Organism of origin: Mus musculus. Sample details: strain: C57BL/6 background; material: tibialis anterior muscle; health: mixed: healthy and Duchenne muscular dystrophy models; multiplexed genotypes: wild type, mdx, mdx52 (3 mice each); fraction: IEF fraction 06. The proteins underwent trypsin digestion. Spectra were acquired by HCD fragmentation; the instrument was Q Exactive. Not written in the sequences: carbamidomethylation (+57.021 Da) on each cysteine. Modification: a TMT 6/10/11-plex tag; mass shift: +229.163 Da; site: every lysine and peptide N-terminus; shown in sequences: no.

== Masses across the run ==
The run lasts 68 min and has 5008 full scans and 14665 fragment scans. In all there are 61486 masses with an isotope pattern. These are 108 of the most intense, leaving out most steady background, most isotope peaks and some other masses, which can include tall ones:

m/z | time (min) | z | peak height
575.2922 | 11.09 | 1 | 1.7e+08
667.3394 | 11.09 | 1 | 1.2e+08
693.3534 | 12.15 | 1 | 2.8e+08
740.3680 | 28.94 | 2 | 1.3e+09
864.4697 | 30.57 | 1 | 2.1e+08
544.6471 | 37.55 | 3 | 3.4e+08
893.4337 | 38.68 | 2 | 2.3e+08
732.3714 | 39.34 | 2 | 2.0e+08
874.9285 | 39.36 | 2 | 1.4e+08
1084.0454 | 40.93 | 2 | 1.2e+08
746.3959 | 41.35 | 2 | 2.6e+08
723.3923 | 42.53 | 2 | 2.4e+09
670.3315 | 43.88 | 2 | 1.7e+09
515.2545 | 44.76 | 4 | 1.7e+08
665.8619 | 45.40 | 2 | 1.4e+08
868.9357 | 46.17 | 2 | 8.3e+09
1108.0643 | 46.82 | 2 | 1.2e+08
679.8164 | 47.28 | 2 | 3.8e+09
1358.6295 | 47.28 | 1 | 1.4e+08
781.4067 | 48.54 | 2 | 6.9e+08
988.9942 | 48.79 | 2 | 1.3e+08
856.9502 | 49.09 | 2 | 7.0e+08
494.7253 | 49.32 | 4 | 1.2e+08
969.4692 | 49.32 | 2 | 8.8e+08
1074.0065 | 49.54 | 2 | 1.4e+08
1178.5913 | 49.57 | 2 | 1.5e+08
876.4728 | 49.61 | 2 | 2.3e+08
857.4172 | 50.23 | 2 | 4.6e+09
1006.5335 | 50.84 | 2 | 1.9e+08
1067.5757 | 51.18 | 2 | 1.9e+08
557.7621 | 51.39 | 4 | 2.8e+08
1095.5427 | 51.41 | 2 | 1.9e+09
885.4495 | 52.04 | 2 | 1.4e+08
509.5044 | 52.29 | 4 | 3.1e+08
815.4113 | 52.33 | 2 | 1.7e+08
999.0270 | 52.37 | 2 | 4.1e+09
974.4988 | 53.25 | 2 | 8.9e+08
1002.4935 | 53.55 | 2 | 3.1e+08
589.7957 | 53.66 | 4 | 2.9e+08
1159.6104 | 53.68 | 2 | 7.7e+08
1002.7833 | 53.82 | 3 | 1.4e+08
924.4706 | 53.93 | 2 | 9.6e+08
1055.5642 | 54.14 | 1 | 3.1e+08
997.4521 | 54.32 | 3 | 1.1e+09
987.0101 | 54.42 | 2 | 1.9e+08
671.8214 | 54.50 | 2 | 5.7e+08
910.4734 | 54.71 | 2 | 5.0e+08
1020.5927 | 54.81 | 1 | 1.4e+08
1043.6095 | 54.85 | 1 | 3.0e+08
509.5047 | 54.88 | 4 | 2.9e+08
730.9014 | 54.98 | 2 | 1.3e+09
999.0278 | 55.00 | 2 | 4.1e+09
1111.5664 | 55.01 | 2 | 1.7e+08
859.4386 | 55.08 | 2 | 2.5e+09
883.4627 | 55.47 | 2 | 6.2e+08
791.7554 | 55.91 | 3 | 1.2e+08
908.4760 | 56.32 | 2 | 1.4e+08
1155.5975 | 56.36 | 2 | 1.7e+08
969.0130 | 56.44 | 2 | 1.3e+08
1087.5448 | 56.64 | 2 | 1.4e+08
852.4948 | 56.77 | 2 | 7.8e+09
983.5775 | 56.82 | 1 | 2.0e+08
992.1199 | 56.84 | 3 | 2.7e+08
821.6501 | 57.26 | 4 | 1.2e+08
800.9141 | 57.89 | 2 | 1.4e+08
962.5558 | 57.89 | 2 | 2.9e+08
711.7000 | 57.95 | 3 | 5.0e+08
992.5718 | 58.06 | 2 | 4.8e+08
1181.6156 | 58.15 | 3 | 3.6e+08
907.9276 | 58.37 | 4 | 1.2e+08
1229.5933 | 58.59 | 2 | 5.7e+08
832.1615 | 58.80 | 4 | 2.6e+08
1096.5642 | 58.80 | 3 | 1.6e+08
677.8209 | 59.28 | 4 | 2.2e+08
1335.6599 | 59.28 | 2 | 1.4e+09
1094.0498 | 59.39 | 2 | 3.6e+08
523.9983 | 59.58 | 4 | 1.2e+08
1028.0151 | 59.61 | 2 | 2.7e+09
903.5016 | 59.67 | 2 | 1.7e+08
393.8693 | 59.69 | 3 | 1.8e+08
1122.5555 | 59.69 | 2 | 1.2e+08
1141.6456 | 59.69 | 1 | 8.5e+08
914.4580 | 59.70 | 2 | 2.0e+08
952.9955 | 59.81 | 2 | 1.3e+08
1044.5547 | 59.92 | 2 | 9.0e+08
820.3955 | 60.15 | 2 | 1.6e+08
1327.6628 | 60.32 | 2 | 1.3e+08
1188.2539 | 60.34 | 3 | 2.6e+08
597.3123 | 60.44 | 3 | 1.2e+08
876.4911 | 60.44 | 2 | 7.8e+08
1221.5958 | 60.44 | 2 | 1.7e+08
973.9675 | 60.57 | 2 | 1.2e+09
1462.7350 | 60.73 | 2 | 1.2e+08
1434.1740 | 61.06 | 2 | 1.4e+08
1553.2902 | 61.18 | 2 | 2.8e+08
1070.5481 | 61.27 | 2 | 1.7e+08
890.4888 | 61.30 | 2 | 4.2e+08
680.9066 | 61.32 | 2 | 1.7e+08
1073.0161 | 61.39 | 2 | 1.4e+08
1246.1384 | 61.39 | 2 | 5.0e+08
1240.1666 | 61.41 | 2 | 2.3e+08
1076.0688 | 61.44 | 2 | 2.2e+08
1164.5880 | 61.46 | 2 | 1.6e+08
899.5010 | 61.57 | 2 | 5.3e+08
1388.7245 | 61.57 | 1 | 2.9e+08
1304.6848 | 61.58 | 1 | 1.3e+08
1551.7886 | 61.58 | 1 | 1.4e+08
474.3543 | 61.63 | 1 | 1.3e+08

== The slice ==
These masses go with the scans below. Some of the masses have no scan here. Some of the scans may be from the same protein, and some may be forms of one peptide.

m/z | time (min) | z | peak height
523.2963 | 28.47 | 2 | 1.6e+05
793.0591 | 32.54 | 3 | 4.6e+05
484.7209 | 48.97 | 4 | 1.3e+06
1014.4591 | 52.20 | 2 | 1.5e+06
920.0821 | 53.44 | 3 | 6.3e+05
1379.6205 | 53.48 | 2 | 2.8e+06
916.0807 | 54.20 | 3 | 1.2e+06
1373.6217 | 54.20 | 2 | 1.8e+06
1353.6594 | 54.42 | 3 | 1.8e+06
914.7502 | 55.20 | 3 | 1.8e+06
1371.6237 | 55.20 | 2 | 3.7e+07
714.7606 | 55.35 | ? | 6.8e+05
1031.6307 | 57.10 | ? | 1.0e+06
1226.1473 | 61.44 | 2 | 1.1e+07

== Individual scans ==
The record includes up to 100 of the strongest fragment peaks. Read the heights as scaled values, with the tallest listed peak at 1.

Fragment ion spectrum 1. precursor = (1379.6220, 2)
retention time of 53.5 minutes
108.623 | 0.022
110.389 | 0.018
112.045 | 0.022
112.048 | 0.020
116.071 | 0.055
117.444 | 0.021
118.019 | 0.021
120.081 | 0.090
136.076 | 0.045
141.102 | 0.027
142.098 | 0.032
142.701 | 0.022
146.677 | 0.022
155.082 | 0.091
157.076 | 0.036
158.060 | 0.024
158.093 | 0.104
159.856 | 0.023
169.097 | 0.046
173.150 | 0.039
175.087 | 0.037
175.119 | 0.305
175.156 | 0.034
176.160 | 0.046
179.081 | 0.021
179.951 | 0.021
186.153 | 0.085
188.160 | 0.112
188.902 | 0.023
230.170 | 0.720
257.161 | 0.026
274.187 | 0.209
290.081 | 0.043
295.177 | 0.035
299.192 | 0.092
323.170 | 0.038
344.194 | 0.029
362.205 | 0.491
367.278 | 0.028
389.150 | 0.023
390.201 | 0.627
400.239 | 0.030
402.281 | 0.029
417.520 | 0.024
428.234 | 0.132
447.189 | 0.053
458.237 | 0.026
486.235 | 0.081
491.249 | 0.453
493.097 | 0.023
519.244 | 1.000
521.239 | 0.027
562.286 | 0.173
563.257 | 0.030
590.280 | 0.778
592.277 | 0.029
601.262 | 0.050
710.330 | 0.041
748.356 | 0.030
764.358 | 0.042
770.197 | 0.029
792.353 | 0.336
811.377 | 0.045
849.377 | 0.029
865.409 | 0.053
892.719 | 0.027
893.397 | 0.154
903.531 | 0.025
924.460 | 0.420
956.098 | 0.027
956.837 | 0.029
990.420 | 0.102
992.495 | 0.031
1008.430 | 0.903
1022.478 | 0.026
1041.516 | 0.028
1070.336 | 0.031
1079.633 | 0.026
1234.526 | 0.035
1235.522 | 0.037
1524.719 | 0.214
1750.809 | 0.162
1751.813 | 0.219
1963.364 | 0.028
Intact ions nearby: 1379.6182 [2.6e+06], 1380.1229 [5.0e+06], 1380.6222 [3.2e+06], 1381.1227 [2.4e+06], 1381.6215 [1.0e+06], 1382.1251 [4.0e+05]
Annotated peaks: 175.119 -> y1 +R; 274.187 -> y2 +V; 563.257 -> y4 +CE; 710.330 -> y5 +F; 811.377 -> y6 +T; 924.460 -> y7 +L; 1524.719 -> y13; 1750.809 -> y15 +PE; 390.201 -> b1 +C; 519.244 -> b2 +E; 590.280 -> b3 +A; 792.353 -> b4 +W[+15.9949]; 893.397 -> b5 +T; 1008.430 -> b6 +D; 1234.526 -> b8 +PE; 158.093 -> y1-NH3; 257.161 -> y2-NH3; 990.420 -> b6-H2O; 362.205 -> a1; 491.249 -> a2; 562.286 -> a3; 764.358 -> a4; 865.409 -> a5; 141.102 -> int PA-CO; 155.082 -> int PG; 169.097 -> int PA; 290.081 -> int CE; 323.170 -> int PGPA; 389.150 -> int CEV; 447.189 -> int PAYD; 486.235 -> int PGPAY; 601.262 -> int PGPAYD; 120.081 -> imm. F; 136.076 -> imm. Y; 230.170 -> tag ion; 1235.522 -> b8 M+1; 1751.813 -> y15 M+1
Top candidate: CEAW[+15.9949]TDPEPGPAYDLTFCEVR (confidence 90%)

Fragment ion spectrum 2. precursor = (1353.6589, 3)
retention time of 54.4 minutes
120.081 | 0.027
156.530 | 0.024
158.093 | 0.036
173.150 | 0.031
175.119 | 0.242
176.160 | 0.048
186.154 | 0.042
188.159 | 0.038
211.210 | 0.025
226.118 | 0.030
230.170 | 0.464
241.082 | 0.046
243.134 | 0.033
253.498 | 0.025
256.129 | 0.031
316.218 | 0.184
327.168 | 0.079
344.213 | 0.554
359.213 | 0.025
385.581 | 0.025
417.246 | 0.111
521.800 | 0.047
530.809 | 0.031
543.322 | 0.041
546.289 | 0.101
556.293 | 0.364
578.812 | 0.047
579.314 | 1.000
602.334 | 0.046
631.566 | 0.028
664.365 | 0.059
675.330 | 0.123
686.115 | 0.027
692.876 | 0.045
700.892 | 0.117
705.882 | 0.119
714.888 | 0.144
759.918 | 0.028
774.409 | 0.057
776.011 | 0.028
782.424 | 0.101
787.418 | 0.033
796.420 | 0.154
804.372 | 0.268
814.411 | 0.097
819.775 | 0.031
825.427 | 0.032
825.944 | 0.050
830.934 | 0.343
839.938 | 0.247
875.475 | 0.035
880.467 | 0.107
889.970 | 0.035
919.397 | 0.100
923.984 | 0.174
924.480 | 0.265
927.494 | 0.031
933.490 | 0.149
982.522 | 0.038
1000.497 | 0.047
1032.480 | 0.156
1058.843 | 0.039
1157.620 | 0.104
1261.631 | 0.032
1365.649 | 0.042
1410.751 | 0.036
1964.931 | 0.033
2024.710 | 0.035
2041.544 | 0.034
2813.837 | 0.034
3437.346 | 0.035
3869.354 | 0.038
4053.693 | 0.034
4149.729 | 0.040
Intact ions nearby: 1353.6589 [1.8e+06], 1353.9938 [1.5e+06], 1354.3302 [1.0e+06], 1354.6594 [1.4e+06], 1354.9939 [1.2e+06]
Annotated peaks: nothing assigned
Top candidate: no confident match

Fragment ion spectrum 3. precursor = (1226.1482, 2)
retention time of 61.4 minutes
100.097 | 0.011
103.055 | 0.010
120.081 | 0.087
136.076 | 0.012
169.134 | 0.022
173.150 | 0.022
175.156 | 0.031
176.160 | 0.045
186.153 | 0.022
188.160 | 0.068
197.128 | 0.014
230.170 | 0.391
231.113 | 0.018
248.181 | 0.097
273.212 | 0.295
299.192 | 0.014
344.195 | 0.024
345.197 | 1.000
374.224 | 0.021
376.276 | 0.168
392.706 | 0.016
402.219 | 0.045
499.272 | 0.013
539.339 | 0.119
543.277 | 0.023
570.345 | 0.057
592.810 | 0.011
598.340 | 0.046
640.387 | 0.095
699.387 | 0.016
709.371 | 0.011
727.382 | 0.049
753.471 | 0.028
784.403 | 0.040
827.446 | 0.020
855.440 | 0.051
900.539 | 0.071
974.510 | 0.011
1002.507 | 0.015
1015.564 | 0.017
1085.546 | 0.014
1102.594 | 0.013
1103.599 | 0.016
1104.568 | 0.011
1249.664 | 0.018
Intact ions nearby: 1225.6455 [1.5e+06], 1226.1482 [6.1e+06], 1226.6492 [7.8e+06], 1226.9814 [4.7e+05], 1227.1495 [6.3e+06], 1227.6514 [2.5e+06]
Annotated peaks: 376.276 -> y1 +K; 539.339 -> y2 +Y; 640.387 -> y3 +T; 753.471 -> y4 +L; 900.539 -> y5 +F; 1015.564 -> y6 +D; 1102.594 -> y7 +S; 1249.664 -> y8 +F; 345.197 -> b1 +N[+0.9840]; 402.219 -> b2 +G; 499.272 -> b3 +P; 598.340 -> b4 +V; 727.382 -> b5 +E; 784.403 -> b6 +G; 855.440 -> b7 +A; 1002.507 -> b8 +F; 709.371 -> b5-H2O; 1085.546 -> b9-H2O; 374.224 -> a2; 570.345 -> a4; 699.387 -> a5; 827.446 -> a7; 974.510 -> a8; 169.134 -> int PV-CO; 197.128 -> int PV; 120.081 -> imm. F; 136.076 -> imm. Y; 230.170 -> tag ion; 1103.599 -> y7 M+1
Top candidate: N[+0.9840]GPVEGAFTVFSDFLTYK (confidence 99%)

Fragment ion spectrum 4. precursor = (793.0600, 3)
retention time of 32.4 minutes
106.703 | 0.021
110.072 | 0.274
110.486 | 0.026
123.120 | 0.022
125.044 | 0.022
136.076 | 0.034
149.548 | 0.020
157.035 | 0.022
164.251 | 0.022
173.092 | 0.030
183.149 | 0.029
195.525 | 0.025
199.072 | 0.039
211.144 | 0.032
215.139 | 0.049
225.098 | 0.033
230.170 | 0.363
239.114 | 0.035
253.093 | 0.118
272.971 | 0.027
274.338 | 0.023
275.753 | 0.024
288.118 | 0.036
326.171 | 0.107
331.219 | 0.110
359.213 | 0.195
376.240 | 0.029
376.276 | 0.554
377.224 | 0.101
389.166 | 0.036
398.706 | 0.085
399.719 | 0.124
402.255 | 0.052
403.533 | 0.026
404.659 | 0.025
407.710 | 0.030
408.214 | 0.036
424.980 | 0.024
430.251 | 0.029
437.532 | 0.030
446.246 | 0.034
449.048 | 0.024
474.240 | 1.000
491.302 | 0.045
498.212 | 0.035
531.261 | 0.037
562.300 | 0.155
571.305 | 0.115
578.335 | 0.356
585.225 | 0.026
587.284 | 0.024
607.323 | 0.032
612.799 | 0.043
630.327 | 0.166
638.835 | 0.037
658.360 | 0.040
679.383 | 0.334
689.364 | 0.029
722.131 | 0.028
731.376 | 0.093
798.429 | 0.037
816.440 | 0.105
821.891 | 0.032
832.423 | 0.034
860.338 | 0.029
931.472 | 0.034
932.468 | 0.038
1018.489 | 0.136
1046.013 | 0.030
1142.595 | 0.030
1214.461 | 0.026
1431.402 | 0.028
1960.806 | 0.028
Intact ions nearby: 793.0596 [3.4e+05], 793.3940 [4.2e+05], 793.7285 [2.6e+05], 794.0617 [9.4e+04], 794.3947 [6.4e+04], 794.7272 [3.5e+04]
Annotated peaks: 376.276 -> y1 +K; 491.302 -> y2 +D; 578.335 -> y3 +S; 679.383 -> y4 +T; 816.440 -> y5 +H; 931.472 -> y6 +D; 571.305 -> y8^2+ +PL; 359.213 -> b1 +E; 474.240 -> b2 +N[+0.9840]; 531.261 -> b3 +G; 630.327 -> b4 +V; 731.376 -> b5 +T; 832.423 -> b6 +T; 1018.489 -> b8 +AD; 798.429 -> y5-H2O; 399.719 -> y5-H2O^2+; 562.300 -> y8-H2O^2+; 331.219 -> a1; 446.246 -> a2; 173.092 -> int TA; 183.149 -> int PL-CO; 211.144 -> int PL; 225.098 -> int DH-CO; 239.114 -> int HT; 253.093 -> int DH; 288.118 -> int TAD; 326.171 -> int PLD; 389.166 -> int TTAD; 110.072 -> imm. H; 230.170 -> tag ion; 932.468 -> y6 M+1
Top candidate: EN[+0.9840]GVTTADM[+15.9949]APLDHTSDK (confidence 98%)

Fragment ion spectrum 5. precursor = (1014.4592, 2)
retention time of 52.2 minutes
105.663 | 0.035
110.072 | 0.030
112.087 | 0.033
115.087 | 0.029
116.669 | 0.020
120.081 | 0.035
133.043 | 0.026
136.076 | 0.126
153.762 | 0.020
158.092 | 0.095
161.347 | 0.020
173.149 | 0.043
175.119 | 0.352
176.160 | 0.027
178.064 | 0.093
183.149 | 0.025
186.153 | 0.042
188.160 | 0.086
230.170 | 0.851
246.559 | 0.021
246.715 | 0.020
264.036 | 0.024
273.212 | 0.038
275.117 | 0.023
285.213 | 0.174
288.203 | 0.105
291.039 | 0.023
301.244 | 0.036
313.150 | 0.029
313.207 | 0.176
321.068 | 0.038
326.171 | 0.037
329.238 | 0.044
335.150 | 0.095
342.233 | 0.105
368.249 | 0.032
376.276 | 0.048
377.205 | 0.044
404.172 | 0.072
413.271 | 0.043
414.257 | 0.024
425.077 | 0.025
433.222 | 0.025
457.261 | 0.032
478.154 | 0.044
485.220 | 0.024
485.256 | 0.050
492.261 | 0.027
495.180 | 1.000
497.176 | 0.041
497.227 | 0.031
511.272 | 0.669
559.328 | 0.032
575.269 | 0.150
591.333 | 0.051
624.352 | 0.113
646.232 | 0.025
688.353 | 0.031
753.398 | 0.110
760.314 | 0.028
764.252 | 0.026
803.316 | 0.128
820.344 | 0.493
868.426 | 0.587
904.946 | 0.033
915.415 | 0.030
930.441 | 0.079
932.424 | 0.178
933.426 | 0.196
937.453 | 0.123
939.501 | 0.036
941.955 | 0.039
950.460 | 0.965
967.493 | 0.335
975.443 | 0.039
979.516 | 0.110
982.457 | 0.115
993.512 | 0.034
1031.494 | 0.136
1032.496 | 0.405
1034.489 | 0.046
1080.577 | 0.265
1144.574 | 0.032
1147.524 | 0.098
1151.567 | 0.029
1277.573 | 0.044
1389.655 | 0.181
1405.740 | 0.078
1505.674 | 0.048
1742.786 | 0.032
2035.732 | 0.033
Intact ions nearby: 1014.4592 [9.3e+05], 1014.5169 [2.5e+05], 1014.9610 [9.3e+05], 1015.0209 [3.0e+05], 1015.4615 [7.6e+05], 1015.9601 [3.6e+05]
Annotated peaks: 175.119 -> y1 +R; 335.150 -> y2 +C; 495.180 -> y3 +C; 820.344 -> y6 +PLD; 933.426 -> y7 +I; 1032.496 -> y8 +V; 1147.524 -> y9 +D; 1389.655 -> y11 +LE; 377.205 -> b1 +M[+15.9949]; 158.092 -> y1-NH3; 478.154 -> y3-NH3; 803.316 -> y6-NH3; 915.415 -> y7-H2O; 575.269 -> b3-CH4SO; 688.353 -> b4-CH4SO; 932.424 -> b6-CH4SO; 1031.494 -> b7-CH4SO; 1144.574 -> b8-CH4SO; 982.457 -> precursor-CH4SO^2+; 326.171 -> int PLD; 646.232 -> int PLDCC; 112.087 -> imm. R-NH3; 133.043 -> imm. C(cam); 230.170 -> tag ion
Top candidate: M[+15.9949]M[+15.9949]DLEDVIPLDCCR (confidence 99%)

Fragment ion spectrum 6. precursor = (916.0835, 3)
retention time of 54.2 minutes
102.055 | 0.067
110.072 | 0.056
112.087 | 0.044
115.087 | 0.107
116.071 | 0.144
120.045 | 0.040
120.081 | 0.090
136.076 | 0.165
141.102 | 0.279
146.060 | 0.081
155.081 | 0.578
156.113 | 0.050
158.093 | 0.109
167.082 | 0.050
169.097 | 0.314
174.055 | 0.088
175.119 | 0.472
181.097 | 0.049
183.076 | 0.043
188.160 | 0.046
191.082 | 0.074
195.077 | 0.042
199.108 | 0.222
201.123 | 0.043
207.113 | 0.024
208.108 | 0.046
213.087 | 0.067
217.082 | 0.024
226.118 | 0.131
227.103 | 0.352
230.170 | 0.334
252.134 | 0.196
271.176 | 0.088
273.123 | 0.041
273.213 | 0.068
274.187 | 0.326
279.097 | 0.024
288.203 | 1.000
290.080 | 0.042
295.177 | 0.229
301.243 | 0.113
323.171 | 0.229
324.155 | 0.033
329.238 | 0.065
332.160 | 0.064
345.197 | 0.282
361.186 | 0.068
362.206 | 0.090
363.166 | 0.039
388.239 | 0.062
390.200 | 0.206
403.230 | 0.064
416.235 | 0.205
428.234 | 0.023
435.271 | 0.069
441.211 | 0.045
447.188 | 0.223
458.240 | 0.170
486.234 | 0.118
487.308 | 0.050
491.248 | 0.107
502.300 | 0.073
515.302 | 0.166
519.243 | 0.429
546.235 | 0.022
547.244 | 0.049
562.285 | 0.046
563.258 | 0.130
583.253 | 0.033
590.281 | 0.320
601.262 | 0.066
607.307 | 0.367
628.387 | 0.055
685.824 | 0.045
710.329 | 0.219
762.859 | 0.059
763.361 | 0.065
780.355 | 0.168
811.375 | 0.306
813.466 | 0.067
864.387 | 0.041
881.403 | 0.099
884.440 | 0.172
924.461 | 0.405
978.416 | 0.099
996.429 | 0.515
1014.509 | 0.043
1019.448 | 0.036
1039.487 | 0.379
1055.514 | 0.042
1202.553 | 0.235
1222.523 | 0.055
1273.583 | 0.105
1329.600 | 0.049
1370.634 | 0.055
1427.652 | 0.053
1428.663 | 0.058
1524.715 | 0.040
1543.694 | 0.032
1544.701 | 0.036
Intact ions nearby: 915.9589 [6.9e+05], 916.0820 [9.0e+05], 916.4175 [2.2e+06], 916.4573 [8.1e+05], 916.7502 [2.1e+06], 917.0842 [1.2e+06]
Against scan 1, this peptide measures about 12.00 Da lighter. Shared peaks include scan 1's b3, y1, y2, y4, y5, y6, y7 and y13. Moved by the same mass: that scan's b4 to 780.355, b5 to 881.403, b6 to 996.429, b8 to 1222.523.
Annotated peaks: 175.119 -> y1 +R; 274.187 -> y2 +V; 403.230 -> y3 +E; 563.258 -> y4 +C; 710.329 -> y5 +F; 811.375 -> y6 +T; 924.461 -> y7 +L; 1039.487 -> y8 +D; 1202.553 -> y9 +Y; 1273.583 -> y10 +A; 1370.634 -> y11 +P; 685.824 -> y11^2+; 1427.652 -> y12 +G; 1524.715 -> y13 +P; 762.859 -> y13^2+; 390.200 -> b1 +C; 519.243 -> b2 +E; 590.281 -> b3 +A; 780.355 -> b4 +W[+3.9949]; 881.403 -> b5 +T; 996.429 -> b6 +D; 1222.523 -> b8 +PE; 1544.701 -> b12; 158.093 -> y1-NH3; 546.235 -> y4-NH3; 978.416 -> b6-H2O; 362.206 -> a1; 491.248 -> a2; 562.285 -> a3; 226.118 -> int GPA; 252.134 -> int PGP; 323.171 -> int PGPA; 324.155 -> int PEP; 332.160 -> int PAY; 363.166 -> int AW[+3.9949]T; 447.188 -> int PAYD; 486.234 -> int PGPAY; 601.262 -> int PGPAYD; 102.055 -> imm. E; 112.087 -> imm. R-NH3; 120.081 -> imm. F; 136.076 -> imm. Y; 230.170 -> tag ion; 763.361 -> y13^2+ M+1; 1428.663 -> y12 M+1
Top candidate: CEAW[+3.9949]TDPEPGPAYDLTFCEVR (confidence 90%)

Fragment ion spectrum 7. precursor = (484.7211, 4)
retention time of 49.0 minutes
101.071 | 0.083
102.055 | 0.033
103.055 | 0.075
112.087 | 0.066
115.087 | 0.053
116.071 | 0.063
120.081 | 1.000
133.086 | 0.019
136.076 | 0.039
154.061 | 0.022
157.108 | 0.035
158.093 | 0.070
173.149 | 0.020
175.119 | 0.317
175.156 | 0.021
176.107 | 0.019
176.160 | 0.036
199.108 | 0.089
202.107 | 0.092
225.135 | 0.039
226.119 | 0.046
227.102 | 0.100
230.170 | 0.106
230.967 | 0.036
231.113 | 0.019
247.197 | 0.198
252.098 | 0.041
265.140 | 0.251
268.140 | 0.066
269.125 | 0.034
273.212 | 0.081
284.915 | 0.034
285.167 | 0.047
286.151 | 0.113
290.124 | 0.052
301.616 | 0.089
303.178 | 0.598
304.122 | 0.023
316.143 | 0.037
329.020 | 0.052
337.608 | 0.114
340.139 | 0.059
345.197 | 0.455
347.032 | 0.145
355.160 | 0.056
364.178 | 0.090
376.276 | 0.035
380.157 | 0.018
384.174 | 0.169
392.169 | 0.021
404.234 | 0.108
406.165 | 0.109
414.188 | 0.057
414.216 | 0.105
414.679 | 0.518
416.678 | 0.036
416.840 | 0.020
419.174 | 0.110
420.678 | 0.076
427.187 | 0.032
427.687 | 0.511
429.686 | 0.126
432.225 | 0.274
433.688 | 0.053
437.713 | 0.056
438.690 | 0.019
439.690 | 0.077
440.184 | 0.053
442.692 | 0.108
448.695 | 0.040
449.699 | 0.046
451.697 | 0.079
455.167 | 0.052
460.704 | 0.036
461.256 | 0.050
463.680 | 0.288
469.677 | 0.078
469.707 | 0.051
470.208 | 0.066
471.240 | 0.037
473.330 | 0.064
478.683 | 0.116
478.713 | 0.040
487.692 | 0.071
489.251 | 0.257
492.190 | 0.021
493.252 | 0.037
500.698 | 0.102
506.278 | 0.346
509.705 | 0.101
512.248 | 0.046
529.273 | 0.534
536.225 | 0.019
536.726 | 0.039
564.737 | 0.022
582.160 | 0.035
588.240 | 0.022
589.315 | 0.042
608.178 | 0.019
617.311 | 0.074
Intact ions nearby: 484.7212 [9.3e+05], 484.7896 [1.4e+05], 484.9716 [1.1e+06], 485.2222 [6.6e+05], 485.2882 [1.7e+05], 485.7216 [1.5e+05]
Annotated peaks: 175.119 -> y1 +R; 303.178 -> y2 +Q; 529.273 -> y4 +PE; 265.140 -> y4^2+; 478.713 -> y7^2+ +E[+37.9469]FL; 536.225 -> y8^2+ +D; 345.197 -> b1 +D; 432.225 -> b2 +S; 489.251 -> b3 +G; 617.311 -> b4 +Q; 157.108 -> y1-H2O; 158.093 -> y1-NH3; 285.167 -> y2-H2O; 286.151 -> y2-NH3; 512.248 -> y4-NH3; 469.707 -> y7-H2O^2+; 414.216 -> b2-H2O; 471.240 -> b3-H2O; 404.234 -> a2; 461.256 -> a3; 589.315 -> a4; 199.108 -> int PE-CO; 227.102 -> int PE; 355.160 -> int PEQ; 101.071 -> imm. Q; 102.055 -> imm. E; 112.087 -> imm. R-NH3; 120.081 -> imm. F; 230.170 -> tag ion
Top candidate: DSGQFTDEFLPEQR plus a calcium ion in place of two protons (+37.947 Da), site not determined (confidence 90%)

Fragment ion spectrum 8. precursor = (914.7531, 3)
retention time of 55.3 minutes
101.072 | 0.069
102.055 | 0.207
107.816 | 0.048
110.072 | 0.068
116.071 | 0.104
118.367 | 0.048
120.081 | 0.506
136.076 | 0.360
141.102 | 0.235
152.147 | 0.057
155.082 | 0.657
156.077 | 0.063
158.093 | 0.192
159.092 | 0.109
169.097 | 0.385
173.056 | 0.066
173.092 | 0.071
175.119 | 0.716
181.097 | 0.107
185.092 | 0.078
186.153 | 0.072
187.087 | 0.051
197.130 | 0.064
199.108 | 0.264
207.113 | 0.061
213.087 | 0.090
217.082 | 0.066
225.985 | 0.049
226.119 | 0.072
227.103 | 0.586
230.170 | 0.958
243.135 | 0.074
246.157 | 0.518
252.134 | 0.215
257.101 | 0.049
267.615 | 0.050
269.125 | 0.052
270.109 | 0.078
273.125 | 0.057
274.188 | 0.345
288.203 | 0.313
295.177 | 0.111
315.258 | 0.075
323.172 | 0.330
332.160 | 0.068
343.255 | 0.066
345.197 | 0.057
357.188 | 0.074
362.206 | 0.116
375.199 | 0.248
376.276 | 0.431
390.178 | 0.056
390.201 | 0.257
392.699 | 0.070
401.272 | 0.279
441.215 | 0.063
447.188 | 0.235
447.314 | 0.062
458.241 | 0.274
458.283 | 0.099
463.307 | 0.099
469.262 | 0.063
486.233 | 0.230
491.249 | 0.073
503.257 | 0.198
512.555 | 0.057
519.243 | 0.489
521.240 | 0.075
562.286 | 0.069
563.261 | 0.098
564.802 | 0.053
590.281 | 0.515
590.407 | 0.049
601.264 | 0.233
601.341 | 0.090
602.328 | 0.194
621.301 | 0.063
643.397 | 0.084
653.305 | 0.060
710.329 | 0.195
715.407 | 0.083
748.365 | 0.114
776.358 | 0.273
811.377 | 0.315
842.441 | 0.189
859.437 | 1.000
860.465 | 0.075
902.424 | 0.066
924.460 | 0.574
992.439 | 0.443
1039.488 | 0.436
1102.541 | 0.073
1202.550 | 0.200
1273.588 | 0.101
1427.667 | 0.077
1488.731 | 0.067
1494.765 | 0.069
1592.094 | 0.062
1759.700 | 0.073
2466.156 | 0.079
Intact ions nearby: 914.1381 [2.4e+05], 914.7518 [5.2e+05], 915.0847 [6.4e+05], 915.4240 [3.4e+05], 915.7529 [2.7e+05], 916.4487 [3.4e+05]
Against scan 6, the neutral mass is about 3.99 Da lighter. Shared peaks include scan 6's y4, y5, y6, y7, y8, y9, y10 and y12. Shifted by that mass: scan 6's b4 to 776.358, b6 to 992.439.
Annotated peaks: 175.119 -> y1 +R; 274.188 -> y2 +V; 563.261 -> y4 +CE; 710.329 -> y5 +F; 811.377 -> y6 +T; 924.460 -> y7 +L; 1039.488 -> y8 +D; 1202.550 -> y9 +Y; 1273.588 -> y10 +A; 1427.667 -> y12 +GP; 390.201 -> b1 +C; 519.243 -> b2 +E; 590.281 -> b3 +A; 776.358 -> b4 +W; 992.439 -> b6 +TD; 158.093 -> y1-NH3; 273.125 -> y4-H2O^2+; 362.206 -> a1; 491.249 -> a2; 562.286 -> a3; 748.365 -> a4; 226.119 -> int GPA; 252.134 -> int PGP; 323.172 -> int PGPA; 332.160 -> int PAY; 447.188 -> int PAYD; 486.233 -> int PGPAY; 601.264 -> int PGPAYD; 102.055 -> imm. E; 120.081 -> imm. F; 136.076 -> imm. Y; 159.092 -> imm. W; 230.170 -> tag ion
Top candidate: CEAWTDPEPGPAYDLTFCEVR (confidence 99%)

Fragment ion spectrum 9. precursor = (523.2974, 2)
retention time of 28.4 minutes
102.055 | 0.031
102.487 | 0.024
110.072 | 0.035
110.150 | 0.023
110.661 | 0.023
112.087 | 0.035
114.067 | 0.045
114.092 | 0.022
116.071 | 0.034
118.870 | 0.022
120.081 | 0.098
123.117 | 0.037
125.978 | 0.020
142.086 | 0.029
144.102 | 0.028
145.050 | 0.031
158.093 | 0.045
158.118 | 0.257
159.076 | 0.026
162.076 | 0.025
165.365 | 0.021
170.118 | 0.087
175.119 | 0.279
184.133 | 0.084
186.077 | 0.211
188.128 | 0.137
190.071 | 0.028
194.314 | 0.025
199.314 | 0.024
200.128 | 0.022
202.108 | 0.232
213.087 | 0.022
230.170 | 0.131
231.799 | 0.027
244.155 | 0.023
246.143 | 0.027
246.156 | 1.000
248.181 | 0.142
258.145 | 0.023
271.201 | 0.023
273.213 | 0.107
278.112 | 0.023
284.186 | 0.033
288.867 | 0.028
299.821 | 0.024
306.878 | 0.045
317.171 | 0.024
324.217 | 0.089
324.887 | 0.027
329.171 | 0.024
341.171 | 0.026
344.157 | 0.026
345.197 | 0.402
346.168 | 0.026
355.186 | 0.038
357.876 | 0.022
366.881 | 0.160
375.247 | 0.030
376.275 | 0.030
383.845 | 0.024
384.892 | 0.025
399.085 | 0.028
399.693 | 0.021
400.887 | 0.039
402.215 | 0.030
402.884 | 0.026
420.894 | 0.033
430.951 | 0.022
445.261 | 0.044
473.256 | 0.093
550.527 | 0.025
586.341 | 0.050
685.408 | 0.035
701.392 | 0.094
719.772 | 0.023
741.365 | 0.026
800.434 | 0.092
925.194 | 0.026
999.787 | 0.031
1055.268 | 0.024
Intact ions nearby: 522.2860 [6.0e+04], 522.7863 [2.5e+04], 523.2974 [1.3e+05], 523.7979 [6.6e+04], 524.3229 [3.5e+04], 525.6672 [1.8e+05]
Annotated peaks: 175.119 -> y1 +R; 246.156 -> y2 +A; 701.392 -> y7; 345.197 -> b1 +N[+0.9840]; 402.215 -> b2 +G; 473.256 -> b3 +A; 586.341 -> b4 +L; 685.408 -> b5 +V; 800.434 -> b6 +D; 158.093 -> y1-NH3; 344.157 -> y3-NH3; 445.261 -> a3; 112.087 -> imm. R-NH3; 230.170 -> tag ion
Top candidate: N[+0.9840]GALVDAR (confidence 99%)

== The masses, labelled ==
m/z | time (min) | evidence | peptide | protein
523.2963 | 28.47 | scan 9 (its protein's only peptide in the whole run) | N[+0.9840]GALVDAR | Ank2 (rests on one peptide)
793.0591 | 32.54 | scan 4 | EN[+0.9840]GVTTADM[+15.9949]APLDHTSDK | Usp47
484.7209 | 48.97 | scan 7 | DSGQFTDEFLPEQR plus a calcium ion in place of two protons (+37.947 Da), site not determined | Nid2
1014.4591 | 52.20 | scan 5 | M[+15.9949]M[+15.9949]DLEDVIPLDCCR | Usp47
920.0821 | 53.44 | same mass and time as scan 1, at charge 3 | CEAW[+15.9949]TDPEPGPAYDLTFCEVR | Myom2
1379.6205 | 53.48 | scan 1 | CEAW[+15.9949]TDPEPGPAYDLTFCEVR | Myom2
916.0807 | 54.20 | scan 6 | CEAW[+3.9949]TDPEPGPAYDLTFCEVR | Myom2
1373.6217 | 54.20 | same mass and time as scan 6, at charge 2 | CEAW[+3.9949]TDPEPGPAYDLTFCEVR | Myom2
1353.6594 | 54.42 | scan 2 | unknown | -
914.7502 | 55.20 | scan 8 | CEAWTDPEPGPAYDLTFCEVR | Myom2
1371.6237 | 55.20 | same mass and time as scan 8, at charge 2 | CEAWTDPEPGPAYDLTFCEVR | Myom2
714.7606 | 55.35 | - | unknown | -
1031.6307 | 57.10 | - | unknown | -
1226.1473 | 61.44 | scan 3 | N[+0.9840]GPVEGAFTVFSDFLTYK | Ctsb

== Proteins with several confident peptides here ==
- Scans 4 and 5: 2 peptides of Ubiquitin carboxyl-terminal hydrolase 47 (Usp47, Q8BY87). These scans cover residues 93-110 and 644-657 of its 1376 residues.